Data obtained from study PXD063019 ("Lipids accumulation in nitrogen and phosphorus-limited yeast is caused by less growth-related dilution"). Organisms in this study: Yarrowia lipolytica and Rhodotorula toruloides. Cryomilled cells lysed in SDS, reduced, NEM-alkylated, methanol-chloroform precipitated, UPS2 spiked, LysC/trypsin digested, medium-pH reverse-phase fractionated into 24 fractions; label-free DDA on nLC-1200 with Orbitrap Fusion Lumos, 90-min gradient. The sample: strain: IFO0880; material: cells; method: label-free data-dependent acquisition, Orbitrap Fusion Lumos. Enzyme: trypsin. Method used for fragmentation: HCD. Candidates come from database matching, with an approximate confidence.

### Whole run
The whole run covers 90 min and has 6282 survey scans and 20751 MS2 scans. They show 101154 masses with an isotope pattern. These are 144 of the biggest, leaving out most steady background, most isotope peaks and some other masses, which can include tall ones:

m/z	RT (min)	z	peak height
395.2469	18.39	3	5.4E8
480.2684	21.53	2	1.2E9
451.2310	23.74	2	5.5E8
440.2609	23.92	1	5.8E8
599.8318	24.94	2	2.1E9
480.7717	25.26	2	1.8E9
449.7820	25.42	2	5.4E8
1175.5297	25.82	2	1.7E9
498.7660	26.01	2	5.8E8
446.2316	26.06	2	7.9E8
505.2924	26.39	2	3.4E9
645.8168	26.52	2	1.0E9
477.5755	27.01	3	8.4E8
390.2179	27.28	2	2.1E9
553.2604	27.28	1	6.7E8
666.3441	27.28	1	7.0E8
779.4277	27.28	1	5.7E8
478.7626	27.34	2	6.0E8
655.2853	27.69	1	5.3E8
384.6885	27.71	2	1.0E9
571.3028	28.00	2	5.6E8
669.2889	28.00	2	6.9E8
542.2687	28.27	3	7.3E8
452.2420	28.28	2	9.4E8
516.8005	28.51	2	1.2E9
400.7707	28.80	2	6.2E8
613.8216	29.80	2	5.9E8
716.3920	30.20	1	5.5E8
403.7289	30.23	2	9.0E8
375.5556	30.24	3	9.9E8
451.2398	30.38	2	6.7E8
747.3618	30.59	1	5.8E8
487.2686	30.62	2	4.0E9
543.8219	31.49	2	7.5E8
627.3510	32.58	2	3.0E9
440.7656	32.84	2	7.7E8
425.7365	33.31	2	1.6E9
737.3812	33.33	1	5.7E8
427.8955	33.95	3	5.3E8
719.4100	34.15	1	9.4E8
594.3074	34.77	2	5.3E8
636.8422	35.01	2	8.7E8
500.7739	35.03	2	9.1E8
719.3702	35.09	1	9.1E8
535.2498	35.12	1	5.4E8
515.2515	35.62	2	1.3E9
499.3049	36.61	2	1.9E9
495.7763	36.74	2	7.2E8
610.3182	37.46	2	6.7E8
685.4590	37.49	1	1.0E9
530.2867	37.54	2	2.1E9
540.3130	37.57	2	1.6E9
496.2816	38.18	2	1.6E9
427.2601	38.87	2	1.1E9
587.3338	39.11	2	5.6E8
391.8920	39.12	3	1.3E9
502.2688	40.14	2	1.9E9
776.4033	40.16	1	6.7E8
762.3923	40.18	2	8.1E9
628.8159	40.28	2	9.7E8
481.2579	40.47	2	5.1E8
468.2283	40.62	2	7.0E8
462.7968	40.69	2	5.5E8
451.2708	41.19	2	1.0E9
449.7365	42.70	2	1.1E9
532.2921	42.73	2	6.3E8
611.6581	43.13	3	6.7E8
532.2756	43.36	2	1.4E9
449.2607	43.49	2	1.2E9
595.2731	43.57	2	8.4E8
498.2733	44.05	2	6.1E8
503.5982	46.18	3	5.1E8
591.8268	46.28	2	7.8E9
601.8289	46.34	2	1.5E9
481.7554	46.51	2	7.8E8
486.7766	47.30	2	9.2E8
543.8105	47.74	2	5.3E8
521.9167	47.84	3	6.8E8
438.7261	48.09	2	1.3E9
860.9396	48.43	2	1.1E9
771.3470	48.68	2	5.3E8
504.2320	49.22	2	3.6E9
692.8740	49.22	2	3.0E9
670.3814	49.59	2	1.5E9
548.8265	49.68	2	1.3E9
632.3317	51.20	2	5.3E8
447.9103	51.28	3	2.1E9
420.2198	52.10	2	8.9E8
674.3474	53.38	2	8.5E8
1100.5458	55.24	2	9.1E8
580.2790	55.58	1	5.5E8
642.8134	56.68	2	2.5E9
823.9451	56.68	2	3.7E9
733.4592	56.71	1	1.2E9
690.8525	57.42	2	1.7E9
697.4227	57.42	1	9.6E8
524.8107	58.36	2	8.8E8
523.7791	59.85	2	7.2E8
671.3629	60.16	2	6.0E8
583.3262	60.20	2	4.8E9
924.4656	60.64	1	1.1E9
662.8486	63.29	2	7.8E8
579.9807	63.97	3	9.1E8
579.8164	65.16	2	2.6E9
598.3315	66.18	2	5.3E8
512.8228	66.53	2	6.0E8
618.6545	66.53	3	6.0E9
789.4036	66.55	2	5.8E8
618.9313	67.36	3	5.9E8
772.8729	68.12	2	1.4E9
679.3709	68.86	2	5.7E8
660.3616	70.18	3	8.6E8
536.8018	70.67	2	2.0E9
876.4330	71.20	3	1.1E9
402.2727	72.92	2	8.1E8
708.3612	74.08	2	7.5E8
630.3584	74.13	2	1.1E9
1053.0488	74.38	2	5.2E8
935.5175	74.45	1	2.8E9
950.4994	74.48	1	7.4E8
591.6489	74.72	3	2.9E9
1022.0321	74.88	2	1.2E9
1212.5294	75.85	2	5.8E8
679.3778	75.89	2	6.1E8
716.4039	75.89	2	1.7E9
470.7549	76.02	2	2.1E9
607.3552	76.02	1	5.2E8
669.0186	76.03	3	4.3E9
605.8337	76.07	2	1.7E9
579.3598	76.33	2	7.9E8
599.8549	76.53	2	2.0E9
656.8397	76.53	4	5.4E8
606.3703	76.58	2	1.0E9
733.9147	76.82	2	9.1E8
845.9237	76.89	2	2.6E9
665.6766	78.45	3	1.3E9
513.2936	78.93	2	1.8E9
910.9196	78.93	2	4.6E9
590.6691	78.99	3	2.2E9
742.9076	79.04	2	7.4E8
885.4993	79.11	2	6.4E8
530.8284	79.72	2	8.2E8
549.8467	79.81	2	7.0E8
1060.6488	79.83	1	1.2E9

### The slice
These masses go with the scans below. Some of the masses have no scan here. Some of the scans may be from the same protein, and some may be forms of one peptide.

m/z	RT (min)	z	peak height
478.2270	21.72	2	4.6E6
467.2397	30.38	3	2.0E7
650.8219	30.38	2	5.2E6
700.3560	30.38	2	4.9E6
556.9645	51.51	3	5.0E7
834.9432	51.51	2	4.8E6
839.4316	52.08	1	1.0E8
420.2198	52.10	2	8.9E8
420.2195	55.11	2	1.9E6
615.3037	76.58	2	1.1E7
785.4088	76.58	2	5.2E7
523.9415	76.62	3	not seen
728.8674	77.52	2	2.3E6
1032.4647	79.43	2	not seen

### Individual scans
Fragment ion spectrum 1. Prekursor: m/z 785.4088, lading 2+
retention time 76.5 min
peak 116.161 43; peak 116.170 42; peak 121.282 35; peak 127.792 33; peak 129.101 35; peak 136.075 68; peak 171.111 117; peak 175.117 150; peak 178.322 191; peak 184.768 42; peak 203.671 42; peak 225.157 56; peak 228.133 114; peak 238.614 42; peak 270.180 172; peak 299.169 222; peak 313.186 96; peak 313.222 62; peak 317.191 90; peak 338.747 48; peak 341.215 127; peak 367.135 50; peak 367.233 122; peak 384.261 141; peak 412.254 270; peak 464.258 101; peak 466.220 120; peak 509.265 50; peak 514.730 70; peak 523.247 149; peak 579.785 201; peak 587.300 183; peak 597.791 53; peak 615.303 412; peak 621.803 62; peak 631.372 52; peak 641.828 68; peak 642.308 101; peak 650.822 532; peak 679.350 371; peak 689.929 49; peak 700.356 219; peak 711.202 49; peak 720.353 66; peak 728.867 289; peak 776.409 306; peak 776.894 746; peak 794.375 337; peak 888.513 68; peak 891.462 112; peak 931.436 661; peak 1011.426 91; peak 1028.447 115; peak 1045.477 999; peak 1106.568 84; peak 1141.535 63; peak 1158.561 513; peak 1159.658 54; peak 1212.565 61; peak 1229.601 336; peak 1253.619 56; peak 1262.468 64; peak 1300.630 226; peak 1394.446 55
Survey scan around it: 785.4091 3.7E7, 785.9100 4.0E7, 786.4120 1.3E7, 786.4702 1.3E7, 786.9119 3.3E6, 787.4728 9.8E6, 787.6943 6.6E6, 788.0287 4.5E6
Match: IGVAALNHDSQFAAR
Probability correct: 99%
Fragment ions: 175.117 y1; 317.191 y3; 464.258 y4; 679.350 y6; 794.375 y7; 931.436 y8; 466.220 y8++; 1045.477 y9; 523.247 y9++; 1158.561 y10; 579.785 y10++; 1229.601 y11; 615.303 y11++; 1300.630 y12; 650.822 y12++; 700.356 y13++; 728.867 y14++; 171.111 b2; 270.180 b3; 341.215 b4; 412.254 b5; 891.462 b9; 1106.568 b11; 1253.619 b12; 1028.447 y9-NH3; 514.730 y9-NH3++; 1141.535 y10-NH3; 1212.565 y11-NH3; 642.308 y12-NH3++; 720.353 y14-NH3++; 313.222 a4; 384.261 a5; 776.409 prec-H2O++; 776.894 prec-NH3++; 228.133 int. LN; 299.169 int. ALN; 367.135 int. NHD

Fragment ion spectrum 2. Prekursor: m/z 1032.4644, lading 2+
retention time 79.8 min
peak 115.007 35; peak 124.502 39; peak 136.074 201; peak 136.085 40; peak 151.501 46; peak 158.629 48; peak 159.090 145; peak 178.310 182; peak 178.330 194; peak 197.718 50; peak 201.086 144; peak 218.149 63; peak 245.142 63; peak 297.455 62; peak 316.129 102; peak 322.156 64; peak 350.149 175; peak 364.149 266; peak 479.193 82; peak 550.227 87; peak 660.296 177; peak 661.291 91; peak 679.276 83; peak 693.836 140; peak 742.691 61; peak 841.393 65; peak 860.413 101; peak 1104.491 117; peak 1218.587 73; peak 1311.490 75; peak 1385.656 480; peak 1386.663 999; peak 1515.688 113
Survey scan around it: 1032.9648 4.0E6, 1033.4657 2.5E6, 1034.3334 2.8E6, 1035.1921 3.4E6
Match: AEYWEPALEDSLDC(+125.05)VAK
Probability correct: 99%
Fragment ions: 218.149 y2; 660.296 y5; 860.413 y7; 1104.491 y9; 1385.656 y12; 201.086 b2; 364.149 b3; 550.227 b4; 679.276 b5; 479.193 int. EYW; 136.074 immonium Y; 159.090 immonium W

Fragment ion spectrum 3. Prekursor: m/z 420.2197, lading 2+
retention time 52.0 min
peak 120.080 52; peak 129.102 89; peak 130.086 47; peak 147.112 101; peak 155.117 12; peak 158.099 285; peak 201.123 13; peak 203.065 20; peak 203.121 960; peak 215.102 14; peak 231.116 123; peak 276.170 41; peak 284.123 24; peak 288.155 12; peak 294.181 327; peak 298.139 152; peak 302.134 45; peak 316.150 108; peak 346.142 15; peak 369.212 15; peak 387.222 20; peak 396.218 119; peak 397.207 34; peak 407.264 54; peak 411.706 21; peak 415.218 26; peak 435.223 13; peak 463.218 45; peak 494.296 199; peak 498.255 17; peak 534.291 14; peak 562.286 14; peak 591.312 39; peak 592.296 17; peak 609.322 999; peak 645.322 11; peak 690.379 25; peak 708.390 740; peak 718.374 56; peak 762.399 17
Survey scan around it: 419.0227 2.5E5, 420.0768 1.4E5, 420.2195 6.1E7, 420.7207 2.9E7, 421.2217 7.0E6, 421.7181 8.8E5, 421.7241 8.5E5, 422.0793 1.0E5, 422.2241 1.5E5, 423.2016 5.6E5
Match: MVDSLFK
Probability correct: 99%
Fragment ions: 147.112 y1; 294.181 y2; 407.264 y3; 494.296 y4; 609.322 y5; 708.390 y6; 231.116 b2; 346.142 b3; 129.102 y1-H2O; 130.086 y1-NH3; 276.170 y2-H2O; 591.312 y5-H2O; 592.296 y5-NH3; 690.379 y6-H2O; 203.121 a2; 411.706 prec-NH3++; 201.123 int. SL; 203.065 int. DS; 215.102 int. VD; 284.123 int. VDS-H2O; 298.139 int. DSL-H2O; 302.134 int. VDS; 316.150 int. DSL; 415.218 int. VDSL; 463.218 int. DSLF; 120.080 immonium F

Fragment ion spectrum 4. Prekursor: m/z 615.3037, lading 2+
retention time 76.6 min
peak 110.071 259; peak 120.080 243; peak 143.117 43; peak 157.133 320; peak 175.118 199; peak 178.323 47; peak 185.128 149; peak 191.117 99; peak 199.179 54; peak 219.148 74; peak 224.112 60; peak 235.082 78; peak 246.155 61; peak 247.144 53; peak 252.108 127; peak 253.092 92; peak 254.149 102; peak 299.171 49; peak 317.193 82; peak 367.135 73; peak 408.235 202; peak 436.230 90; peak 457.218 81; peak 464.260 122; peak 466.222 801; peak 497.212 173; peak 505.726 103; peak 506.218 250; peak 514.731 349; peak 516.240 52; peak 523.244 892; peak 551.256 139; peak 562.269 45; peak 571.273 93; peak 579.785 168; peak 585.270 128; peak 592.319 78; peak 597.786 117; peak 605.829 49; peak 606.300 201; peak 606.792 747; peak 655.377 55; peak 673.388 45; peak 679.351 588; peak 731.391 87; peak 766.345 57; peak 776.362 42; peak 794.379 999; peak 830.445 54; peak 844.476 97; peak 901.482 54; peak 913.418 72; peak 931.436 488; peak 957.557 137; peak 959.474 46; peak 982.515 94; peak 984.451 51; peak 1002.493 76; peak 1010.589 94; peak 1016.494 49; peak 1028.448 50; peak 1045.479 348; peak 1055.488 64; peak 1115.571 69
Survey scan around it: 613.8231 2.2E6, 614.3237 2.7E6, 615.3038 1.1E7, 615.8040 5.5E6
Compared with scan 1, the neutral mass is about 340.21 Da lighter. The two peak together, so the shorter may have broken off the longer in the ion source. The peaks in common include scan 1's y4, y6, y7, y8, y8++, y9, y9++ and y10++. Moved by the same mass: scan 1's b9 to 551.256 (b5 here), b11 to 766.345 (b7 here), b12 to 913.418 (b8 here).
Match: ALNHDSQFAAR
Probability correct: 99%
Fragment ions: 175.118 y1; 246.155 y2; 317.193 y3; 464.260 y4; 592.319 y5; 679.351 y6; 794.379 y7; 931.436 y8; 466.222 y8++; 1045.479 y9; 523.244 y9++; 579.785 y10++; 185.128 b2; 299.171 b3; 436.230 b4; 551.256 b5; 766.345 b7; 913.418 b8; 984.451 b9; 1055.488 b10; 776.362 y7-H2O; 1028.448 y9-NH3; 514.731 y9-NH3++; 571.273 y10-NH3++; 157.133 a2; 408.235 a4; 606.300 prec-H2O++; 606.792 prec-NH3++; 224.112 int. NH-CO; 252.108 int. NH; 253.092 int. HD; 367.135 int. NHD; 110.071 immonium H; 120.080 immonium F

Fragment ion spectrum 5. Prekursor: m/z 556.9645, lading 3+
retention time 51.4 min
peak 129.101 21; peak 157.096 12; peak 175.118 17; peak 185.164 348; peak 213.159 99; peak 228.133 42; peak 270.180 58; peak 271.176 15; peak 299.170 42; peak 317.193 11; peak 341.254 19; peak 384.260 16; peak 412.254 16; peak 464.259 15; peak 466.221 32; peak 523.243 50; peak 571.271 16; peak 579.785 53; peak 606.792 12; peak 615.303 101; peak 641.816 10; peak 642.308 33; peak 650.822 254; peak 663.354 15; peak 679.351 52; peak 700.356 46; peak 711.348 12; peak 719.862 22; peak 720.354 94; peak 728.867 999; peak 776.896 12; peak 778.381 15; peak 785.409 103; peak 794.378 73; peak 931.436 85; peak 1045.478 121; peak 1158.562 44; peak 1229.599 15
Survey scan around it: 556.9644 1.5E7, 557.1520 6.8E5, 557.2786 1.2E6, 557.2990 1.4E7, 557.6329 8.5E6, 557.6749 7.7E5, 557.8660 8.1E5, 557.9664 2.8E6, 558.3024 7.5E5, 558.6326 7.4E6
Against scan 1, this peptide measures about 99.07 Da heavier. The peaks in common include scan 1's y9++, y10, y10++, y11, y11++, y12++, y13++ and y14++. Moved by the same mass: scan 1's b2 to 270.180 (b3 here).
Match: VIGVAALNHDSQFAAR
Probability correct: 99%
Fragment ions: 175.118 y1; 317.193 y3; 464.259 y4; 679.351 y6; 794.378 y7; 931.436 y8; 466.221 y8++; 1045.478 y9; 523.243 y9++; 1158.562 y10; 579.785 y10++; 1229.599 y11; 615.303 y11++; 650.822 y12++; 700.356 y13++; 728.867 y14++; 785.409 y15++; 213.159 b2; 270.180 b3; 571.271 y10-NH3++; 606.792 y11-NH3++; 641.816 y12-H2O++; 642.308 y12-NH3++; 719.862 y14-H2O++; 720.354 y14-NH3++; 776.896 y15-NH3++; 185.164 a2; 129.101 int. GV-CO; 157.096 int. GV; 228.133 int. LN; 299.170 int. ALN

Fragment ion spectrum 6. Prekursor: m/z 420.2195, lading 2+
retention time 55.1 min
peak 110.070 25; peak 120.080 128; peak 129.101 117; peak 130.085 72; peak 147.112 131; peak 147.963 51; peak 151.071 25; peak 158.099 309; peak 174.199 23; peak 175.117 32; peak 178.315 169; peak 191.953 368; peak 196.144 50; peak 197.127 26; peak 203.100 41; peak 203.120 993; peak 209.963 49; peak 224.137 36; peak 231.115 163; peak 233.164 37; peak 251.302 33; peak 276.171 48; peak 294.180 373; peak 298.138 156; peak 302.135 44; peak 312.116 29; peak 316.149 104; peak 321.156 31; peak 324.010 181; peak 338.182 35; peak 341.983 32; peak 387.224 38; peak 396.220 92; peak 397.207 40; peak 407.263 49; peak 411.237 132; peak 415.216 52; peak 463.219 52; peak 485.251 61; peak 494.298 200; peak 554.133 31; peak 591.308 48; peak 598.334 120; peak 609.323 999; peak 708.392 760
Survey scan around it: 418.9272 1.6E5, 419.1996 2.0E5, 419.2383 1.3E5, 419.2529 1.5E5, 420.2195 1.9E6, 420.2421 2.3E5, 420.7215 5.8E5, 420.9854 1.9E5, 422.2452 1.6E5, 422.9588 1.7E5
The same precursor as scan 3, but 3 min later. The peaks in common include that scan's b2, y1, y2, y3, y4, y5 and y6.
Match: MVDSLFK
Probability correct: 99%
Fragment ions: 147.112 y1; 294.180 y2; 407.263 y3; 494.298 y4; 609.323 y5; 708.392 y6; 231.115 b2; 129.101 y1-H2O; 130.085 y1-NH3; 276.171 y2-H2O; 591.308 y5-H2O; 203.120 a2; 298.138 int. DSL-H2O; 302.135 int. VDS; 316.149 int. DSL; 415.216 int. VDSL; 463.219 int. DSLF; 120.080 immonium F

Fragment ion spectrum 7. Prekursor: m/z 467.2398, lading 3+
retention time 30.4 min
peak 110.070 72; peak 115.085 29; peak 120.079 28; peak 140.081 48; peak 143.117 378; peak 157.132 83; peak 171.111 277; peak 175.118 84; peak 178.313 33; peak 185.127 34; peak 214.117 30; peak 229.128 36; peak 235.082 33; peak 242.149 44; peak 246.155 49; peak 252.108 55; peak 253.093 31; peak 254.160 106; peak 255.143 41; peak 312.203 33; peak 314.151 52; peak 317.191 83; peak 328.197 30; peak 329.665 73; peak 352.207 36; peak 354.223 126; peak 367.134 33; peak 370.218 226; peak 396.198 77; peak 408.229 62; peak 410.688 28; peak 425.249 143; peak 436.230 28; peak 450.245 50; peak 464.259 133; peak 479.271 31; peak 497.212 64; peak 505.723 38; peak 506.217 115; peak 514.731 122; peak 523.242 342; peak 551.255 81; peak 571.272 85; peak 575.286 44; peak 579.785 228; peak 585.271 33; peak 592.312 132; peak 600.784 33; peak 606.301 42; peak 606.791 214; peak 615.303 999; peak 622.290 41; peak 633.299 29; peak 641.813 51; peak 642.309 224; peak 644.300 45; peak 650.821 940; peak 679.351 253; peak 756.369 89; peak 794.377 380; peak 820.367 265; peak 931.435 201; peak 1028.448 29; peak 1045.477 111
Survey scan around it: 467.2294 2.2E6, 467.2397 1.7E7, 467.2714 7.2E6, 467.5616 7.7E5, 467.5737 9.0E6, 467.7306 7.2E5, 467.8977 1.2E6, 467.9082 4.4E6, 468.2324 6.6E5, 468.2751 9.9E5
Against scan 4, the neutral mass is about 170.10 Da heavier. Shared peaks include scan 4's y4, y5, y6, y7, y8, y9, y9++ and y10++.
Match: VAALNHDSQFAAR
Probability correct: 99%
Fragment ions: 175.118 y1; 246.155 y2; 317.191 y3; 464.259 y4; 592.312 y5; 679.351 y6; 794.377 y7; 931.435 y8; 1045.477 y9; 523.242 y9++; 579.785 y10++; 615.303 y11++; 650.821 y12++; 171.111 b2; 242.149 b3; 229.128 y2-NH3; 575.286 y5-NH3; 1028.448 y9-NH3; 514.731 y9-NH3++; 571.272 y10-NH3++; 606.301 y11-H2O++; 606.791 y11-NH3++; 641.813 y12-H2O++; 642.309 y12-NH3++; 143.117 a2; 157.132 int. AL-CO; 185.127 int. AL; 252.108 int. NH; 253.093 int. HD; 367.134 int. NHD; 436.230 int. ALNH; 110.070 immonium H; 120.079 immonium F

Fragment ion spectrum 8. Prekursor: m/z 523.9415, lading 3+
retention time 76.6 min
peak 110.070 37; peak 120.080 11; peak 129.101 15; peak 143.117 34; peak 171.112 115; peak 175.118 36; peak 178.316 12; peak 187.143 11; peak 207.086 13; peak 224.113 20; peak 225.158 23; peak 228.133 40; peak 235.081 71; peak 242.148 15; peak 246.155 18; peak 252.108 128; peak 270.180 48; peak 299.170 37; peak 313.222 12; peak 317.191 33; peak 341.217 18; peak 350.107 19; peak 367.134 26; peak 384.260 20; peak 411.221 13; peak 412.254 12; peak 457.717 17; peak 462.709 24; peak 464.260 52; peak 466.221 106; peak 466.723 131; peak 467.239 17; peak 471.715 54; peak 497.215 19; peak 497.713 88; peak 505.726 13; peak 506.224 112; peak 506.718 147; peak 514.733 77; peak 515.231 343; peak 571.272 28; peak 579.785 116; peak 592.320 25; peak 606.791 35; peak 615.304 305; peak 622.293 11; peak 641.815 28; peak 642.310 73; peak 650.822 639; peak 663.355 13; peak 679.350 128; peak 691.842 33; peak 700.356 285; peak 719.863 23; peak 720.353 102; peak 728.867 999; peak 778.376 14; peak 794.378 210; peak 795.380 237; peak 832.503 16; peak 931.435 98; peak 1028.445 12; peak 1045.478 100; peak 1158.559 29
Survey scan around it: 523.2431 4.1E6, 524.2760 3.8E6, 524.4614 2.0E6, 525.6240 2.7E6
The same neutral mass as scan 1, in a different charge state and at about the same time. Shared peaks include that scan's y8++, y9, y10, y10++, y11++, y12++, y13++ and y14++.
Match: IGVAALNHDSQFAAR
Probability correct: 99%
Fragment ions: 175.118 y1; 246.155 y2; 317.191 y3; 464.260 y4; 592.320 y5; 679.350 y6; 794.378 y7; 931.435 y8; 466.221 y8++; 1045.478 y9; 1158.559 y10; 579.785 y10++; 615.304 y11++; 650.822 y12++; 700.356 y13++; 467.239 y13+++; 728.867 y14++; 171.112 b2; 270.180 b3; 341.217 b4; 412.254 b5; 1028.445 y9-NH3; 514.733 y9-NH3++; 571.272 y10-NH3++; 606.791 y11-NH3++; 641.815 y12-H2O++; 642.310 y12-NH3++; 691.842 y13-NH3++; 719.863 y14-H2O++; 720.353 y14-NH3++; 143.117 a2; 313.222 a4; 384.260 a5; 224.113 int. NH-CO; 228.133 int. LN; 242.148 int. VAA; 252.108 int. NH; 299.170 int. ALN; 367.134 int. NHD; 110.070 immonium H; 120.080 immonium F

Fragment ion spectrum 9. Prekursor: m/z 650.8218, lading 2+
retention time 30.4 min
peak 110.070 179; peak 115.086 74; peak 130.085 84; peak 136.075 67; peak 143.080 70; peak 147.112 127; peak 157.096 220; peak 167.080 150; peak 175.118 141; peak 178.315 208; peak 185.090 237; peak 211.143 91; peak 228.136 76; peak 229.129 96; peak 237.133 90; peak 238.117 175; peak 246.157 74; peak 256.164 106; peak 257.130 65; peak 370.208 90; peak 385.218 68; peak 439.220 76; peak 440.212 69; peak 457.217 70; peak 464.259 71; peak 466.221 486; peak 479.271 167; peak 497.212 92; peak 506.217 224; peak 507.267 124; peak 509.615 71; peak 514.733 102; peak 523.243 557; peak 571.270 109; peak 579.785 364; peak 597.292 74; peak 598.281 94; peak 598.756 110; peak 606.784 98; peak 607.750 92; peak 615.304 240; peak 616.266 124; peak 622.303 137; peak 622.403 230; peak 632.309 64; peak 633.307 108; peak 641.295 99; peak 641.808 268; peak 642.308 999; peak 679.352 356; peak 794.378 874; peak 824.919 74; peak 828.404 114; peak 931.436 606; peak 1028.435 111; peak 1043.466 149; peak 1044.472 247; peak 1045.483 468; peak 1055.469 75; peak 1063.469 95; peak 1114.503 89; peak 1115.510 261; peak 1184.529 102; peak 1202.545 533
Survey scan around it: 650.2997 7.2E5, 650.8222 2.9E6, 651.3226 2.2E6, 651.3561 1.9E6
Relative to scan 4, this peptide measures about 71.04 Da heavier. Recurring here: that scan's y4, y6, y7, y8, y8++, y9, y9++ and y10++. Moved by the same mass: that scan's b2 to 256.164 (b3 here), b3 to 370.208 (b4 here), b4 to 507.267 (b5 here).
Match: AALNHDSQFAAR
Probability correct: 99%
Fragment ions: 175.118 y1; 246.157 y2; 464.259 y4; 679.352 y6; 794.378 y7; 931.436 y8; 466.221 y8++; 1045.483 y9; 523.243 y9++; 579.785 y10++; 615.304 y11++; 143.080 b2; 256.164 b3; 370.208 b4; 507.267 b5; 229.129 y2-NH3; 457.217 y8-H2O++; 514.733 y9-NH3++; 571.270 y10-NH3++; 606.784 y11-NH3++; 115.086 a2; 479.271 a5; 641.808 prec-H2O++; 642.308 prec-NH3++; 228.136 int. LN; 110.070 immonium H

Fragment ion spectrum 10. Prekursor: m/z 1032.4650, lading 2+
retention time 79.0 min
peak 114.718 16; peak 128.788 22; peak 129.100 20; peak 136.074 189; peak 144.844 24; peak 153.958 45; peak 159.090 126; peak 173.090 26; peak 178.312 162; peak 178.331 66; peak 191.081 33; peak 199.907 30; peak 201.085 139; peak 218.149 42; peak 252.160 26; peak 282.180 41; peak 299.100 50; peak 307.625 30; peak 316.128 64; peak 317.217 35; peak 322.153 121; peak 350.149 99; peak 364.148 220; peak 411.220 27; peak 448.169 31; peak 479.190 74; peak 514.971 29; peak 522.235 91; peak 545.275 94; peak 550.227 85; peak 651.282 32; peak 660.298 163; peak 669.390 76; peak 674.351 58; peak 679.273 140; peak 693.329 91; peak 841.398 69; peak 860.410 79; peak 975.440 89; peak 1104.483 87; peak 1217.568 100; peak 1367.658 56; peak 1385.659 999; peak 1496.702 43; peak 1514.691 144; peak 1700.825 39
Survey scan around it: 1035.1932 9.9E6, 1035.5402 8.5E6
The same precursor as scan 2. Recurring here: that scan's b3, b4, b5, y2, y5, y7, y9 and y12.
Match: AEYWEPALEDSLDC(+125.05)VAK
Probability correct: 99%
Fragment ions: 218.149 y2; 317.217 y3; 545.275 y4; 660.298 y5; 860.410 y7; 975.440 y8; 1104.483 y9; 1217.568 y10; 1385.659 y12; 693.329 y12++; 1514.691 y13; 201.085 b2; 364.148 b3; 550.227 b4; 679.273 b5; 129.100 y1-H2O; 1367.658 y12-H2O; 1496.702 y13-H2O; 173.090 a2; 522.235 a4; 282.180 int. PAL; 316.128 int. WE; 322.153 int. YW-CO; 350.149 int. YW; 411.220 int. EPAL; 479.190 int. EYW; 136.074 immonium Y; 159.090 immonium W

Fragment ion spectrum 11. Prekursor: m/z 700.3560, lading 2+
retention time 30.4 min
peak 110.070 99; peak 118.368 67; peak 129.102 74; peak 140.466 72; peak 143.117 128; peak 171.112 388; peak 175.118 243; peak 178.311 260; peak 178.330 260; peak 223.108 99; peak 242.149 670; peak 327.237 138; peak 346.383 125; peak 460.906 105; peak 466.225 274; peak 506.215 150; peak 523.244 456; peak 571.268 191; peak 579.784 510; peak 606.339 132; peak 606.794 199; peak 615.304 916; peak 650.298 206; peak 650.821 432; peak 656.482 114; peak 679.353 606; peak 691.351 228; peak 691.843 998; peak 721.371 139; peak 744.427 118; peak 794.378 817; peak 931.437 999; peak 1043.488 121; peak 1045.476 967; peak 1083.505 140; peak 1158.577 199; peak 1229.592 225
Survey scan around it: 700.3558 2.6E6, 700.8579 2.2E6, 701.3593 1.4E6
Same neutral mass as scan 7, in a different charge state and at about the same time. Shared peaks include that scan's y6, y7, y8, y9, y9++, y10++, y11++ and y12++.
Match: VAALNHDSQFAAR
Probability correct: 99%
Fragment ions: 175.118 y1; 679.353 y6; 794.378 y7; 931.437 y8; 466.225 y8++; 1045.476 y9; 523.244 y9++; 1158.577 y10; 579.784 y10++; 1229.592 y11; 615.304 y11++; 650.821 y12++; 171.112 b2; 242.149 b3; 606.339 b6; 721.371 b7; 1083.505 b10; 571.268 y10-NH3++; 606.794 y11-NH3++; 143.117 a2; 691.351 prec-H2O++; 691.843 prec-NH3++; 110.070 immonium H

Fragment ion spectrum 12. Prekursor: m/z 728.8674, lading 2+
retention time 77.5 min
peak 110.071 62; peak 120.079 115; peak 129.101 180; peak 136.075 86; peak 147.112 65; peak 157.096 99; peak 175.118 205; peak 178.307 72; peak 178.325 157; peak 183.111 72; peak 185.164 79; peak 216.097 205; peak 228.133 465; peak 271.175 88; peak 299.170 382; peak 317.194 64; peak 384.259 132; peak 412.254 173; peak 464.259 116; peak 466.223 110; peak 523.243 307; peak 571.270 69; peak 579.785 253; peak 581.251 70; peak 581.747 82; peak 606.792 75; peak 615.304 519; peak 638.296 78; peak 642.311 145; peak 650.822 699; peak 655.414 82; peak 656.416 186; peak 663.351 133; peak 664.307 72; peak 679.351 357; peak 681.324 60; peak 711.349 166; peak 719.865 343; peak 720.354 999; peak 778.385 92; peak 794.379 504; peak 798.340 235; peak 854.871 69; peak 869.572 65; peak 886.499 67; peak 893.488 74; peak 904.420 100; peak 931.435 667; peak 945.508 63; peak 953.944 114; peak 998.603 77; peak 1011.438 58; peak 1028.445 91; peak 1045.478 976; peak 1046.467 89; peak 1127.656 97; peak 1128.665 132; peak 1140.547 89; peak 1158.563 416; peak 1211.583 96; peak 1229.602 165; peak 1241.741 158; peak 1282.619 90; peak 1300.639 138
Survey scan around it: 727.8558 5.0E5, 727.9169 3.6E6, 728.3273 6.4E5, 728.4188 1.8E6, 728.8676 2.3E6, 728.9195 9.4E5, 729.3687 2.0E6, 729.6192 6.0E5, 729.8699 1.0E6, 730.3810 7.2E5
Against scan 7, the neutral mass is about 57.02 Da heavier. The peaks in common include that scan's y6, y7, y8, y9, y9++, y10++, y11++ and y12++. Shifted by that mass: scan 7's b2 to 228.133 (b3 here), b3 to 299.170 (b4 here).
Match: GVAALNHDSQFAAR
Probability correct: 99%
Fragment ions: 175.118 y1; 317.194 y3; 464.259 y4; 679.351 y6; 794.379 y7; 931.435 y8; 466.223 y8++; 1045.478 y9; 523.243 y9++; 1158.563 y10; 579.785 y10++; 1229.602 y11; 615.304 y11++; 1300.639 y12; 650.822 y12++; 157.096 b2; 228.133 b3; 299.170 b4; 412.254 b5; 663.351 b7; 778.385 b8; 1140.547 b11; 1211.583 b12; 1282.619 b13; 1028.445 y9-NH3; 571.270 y10-NH3++; 606.792 y11-NH3++; 642.311 y12-NH3++; 129.101 a2; 271.175 a4; 384.259 a5; 719.865 prec-H2O++; 720.354 prec-NH3++; 216.097 int. SQ; 110.071 immonium H; 120.079 immonium F

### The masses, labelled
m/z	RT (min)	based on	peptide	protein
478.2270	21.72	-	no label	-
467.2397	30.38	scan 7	VAALNHDSQFAAR	Citrate synthase (A0A0K3CN89)
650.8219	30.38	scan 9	AALNHDSQFAAR	Citrate synthase (A0A0K3CN89)
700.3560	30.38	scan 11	VAALNHDSQFAAR	Citrate synthase (A0A0K3CN89)
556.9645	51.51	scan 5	VIGVAALNHDSQFAAR	Citrate synthase (A0A0K3CN89)
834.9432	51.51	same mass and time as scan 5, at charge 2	VIGVAALNHDSQFAAR	Citrate synthase (A0A0K3CN89)
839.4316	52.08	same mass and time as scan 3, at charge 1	MVDSLFK	Citrate synthase (A0A0K3CN89)
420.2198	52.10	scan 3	MVDSLFK	Citrate synthase (A0A0K3CN89)
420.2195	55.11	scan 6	MVDSLFK	Citrate synthase (A0A0K3CN89)
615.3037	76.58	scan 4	ALNHDSQFAAR	Citrate synthase (A0A0K3CN89)
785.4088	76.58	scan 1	IGVAALNHDSQFAAR	Citrate synthase (A0A0K3CN89)
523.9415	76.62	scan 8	IGVAALNHDSQFAAR	Citrate synthase (A0A0K3CN89)
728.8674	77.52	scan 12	GVAALNHDSQFAAR	Citrate synthase (A0A0K3CN89)
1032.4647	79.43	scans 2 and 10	AEYWEPALEDSLDC(+125.05)VAK	Citrate synthase (A0A0K3CN89)

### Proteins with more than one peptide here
- Scans 1, 2, 3, 4, 5, 6, 7, 8, 9, 10, 11 and 12: 8 peptides of Citrate synthase (FGENESH: predicted gene_15.241, A0A0K3CN89). These scans cover residues 160-175, 183-199 and 371-377 of its 457 residues.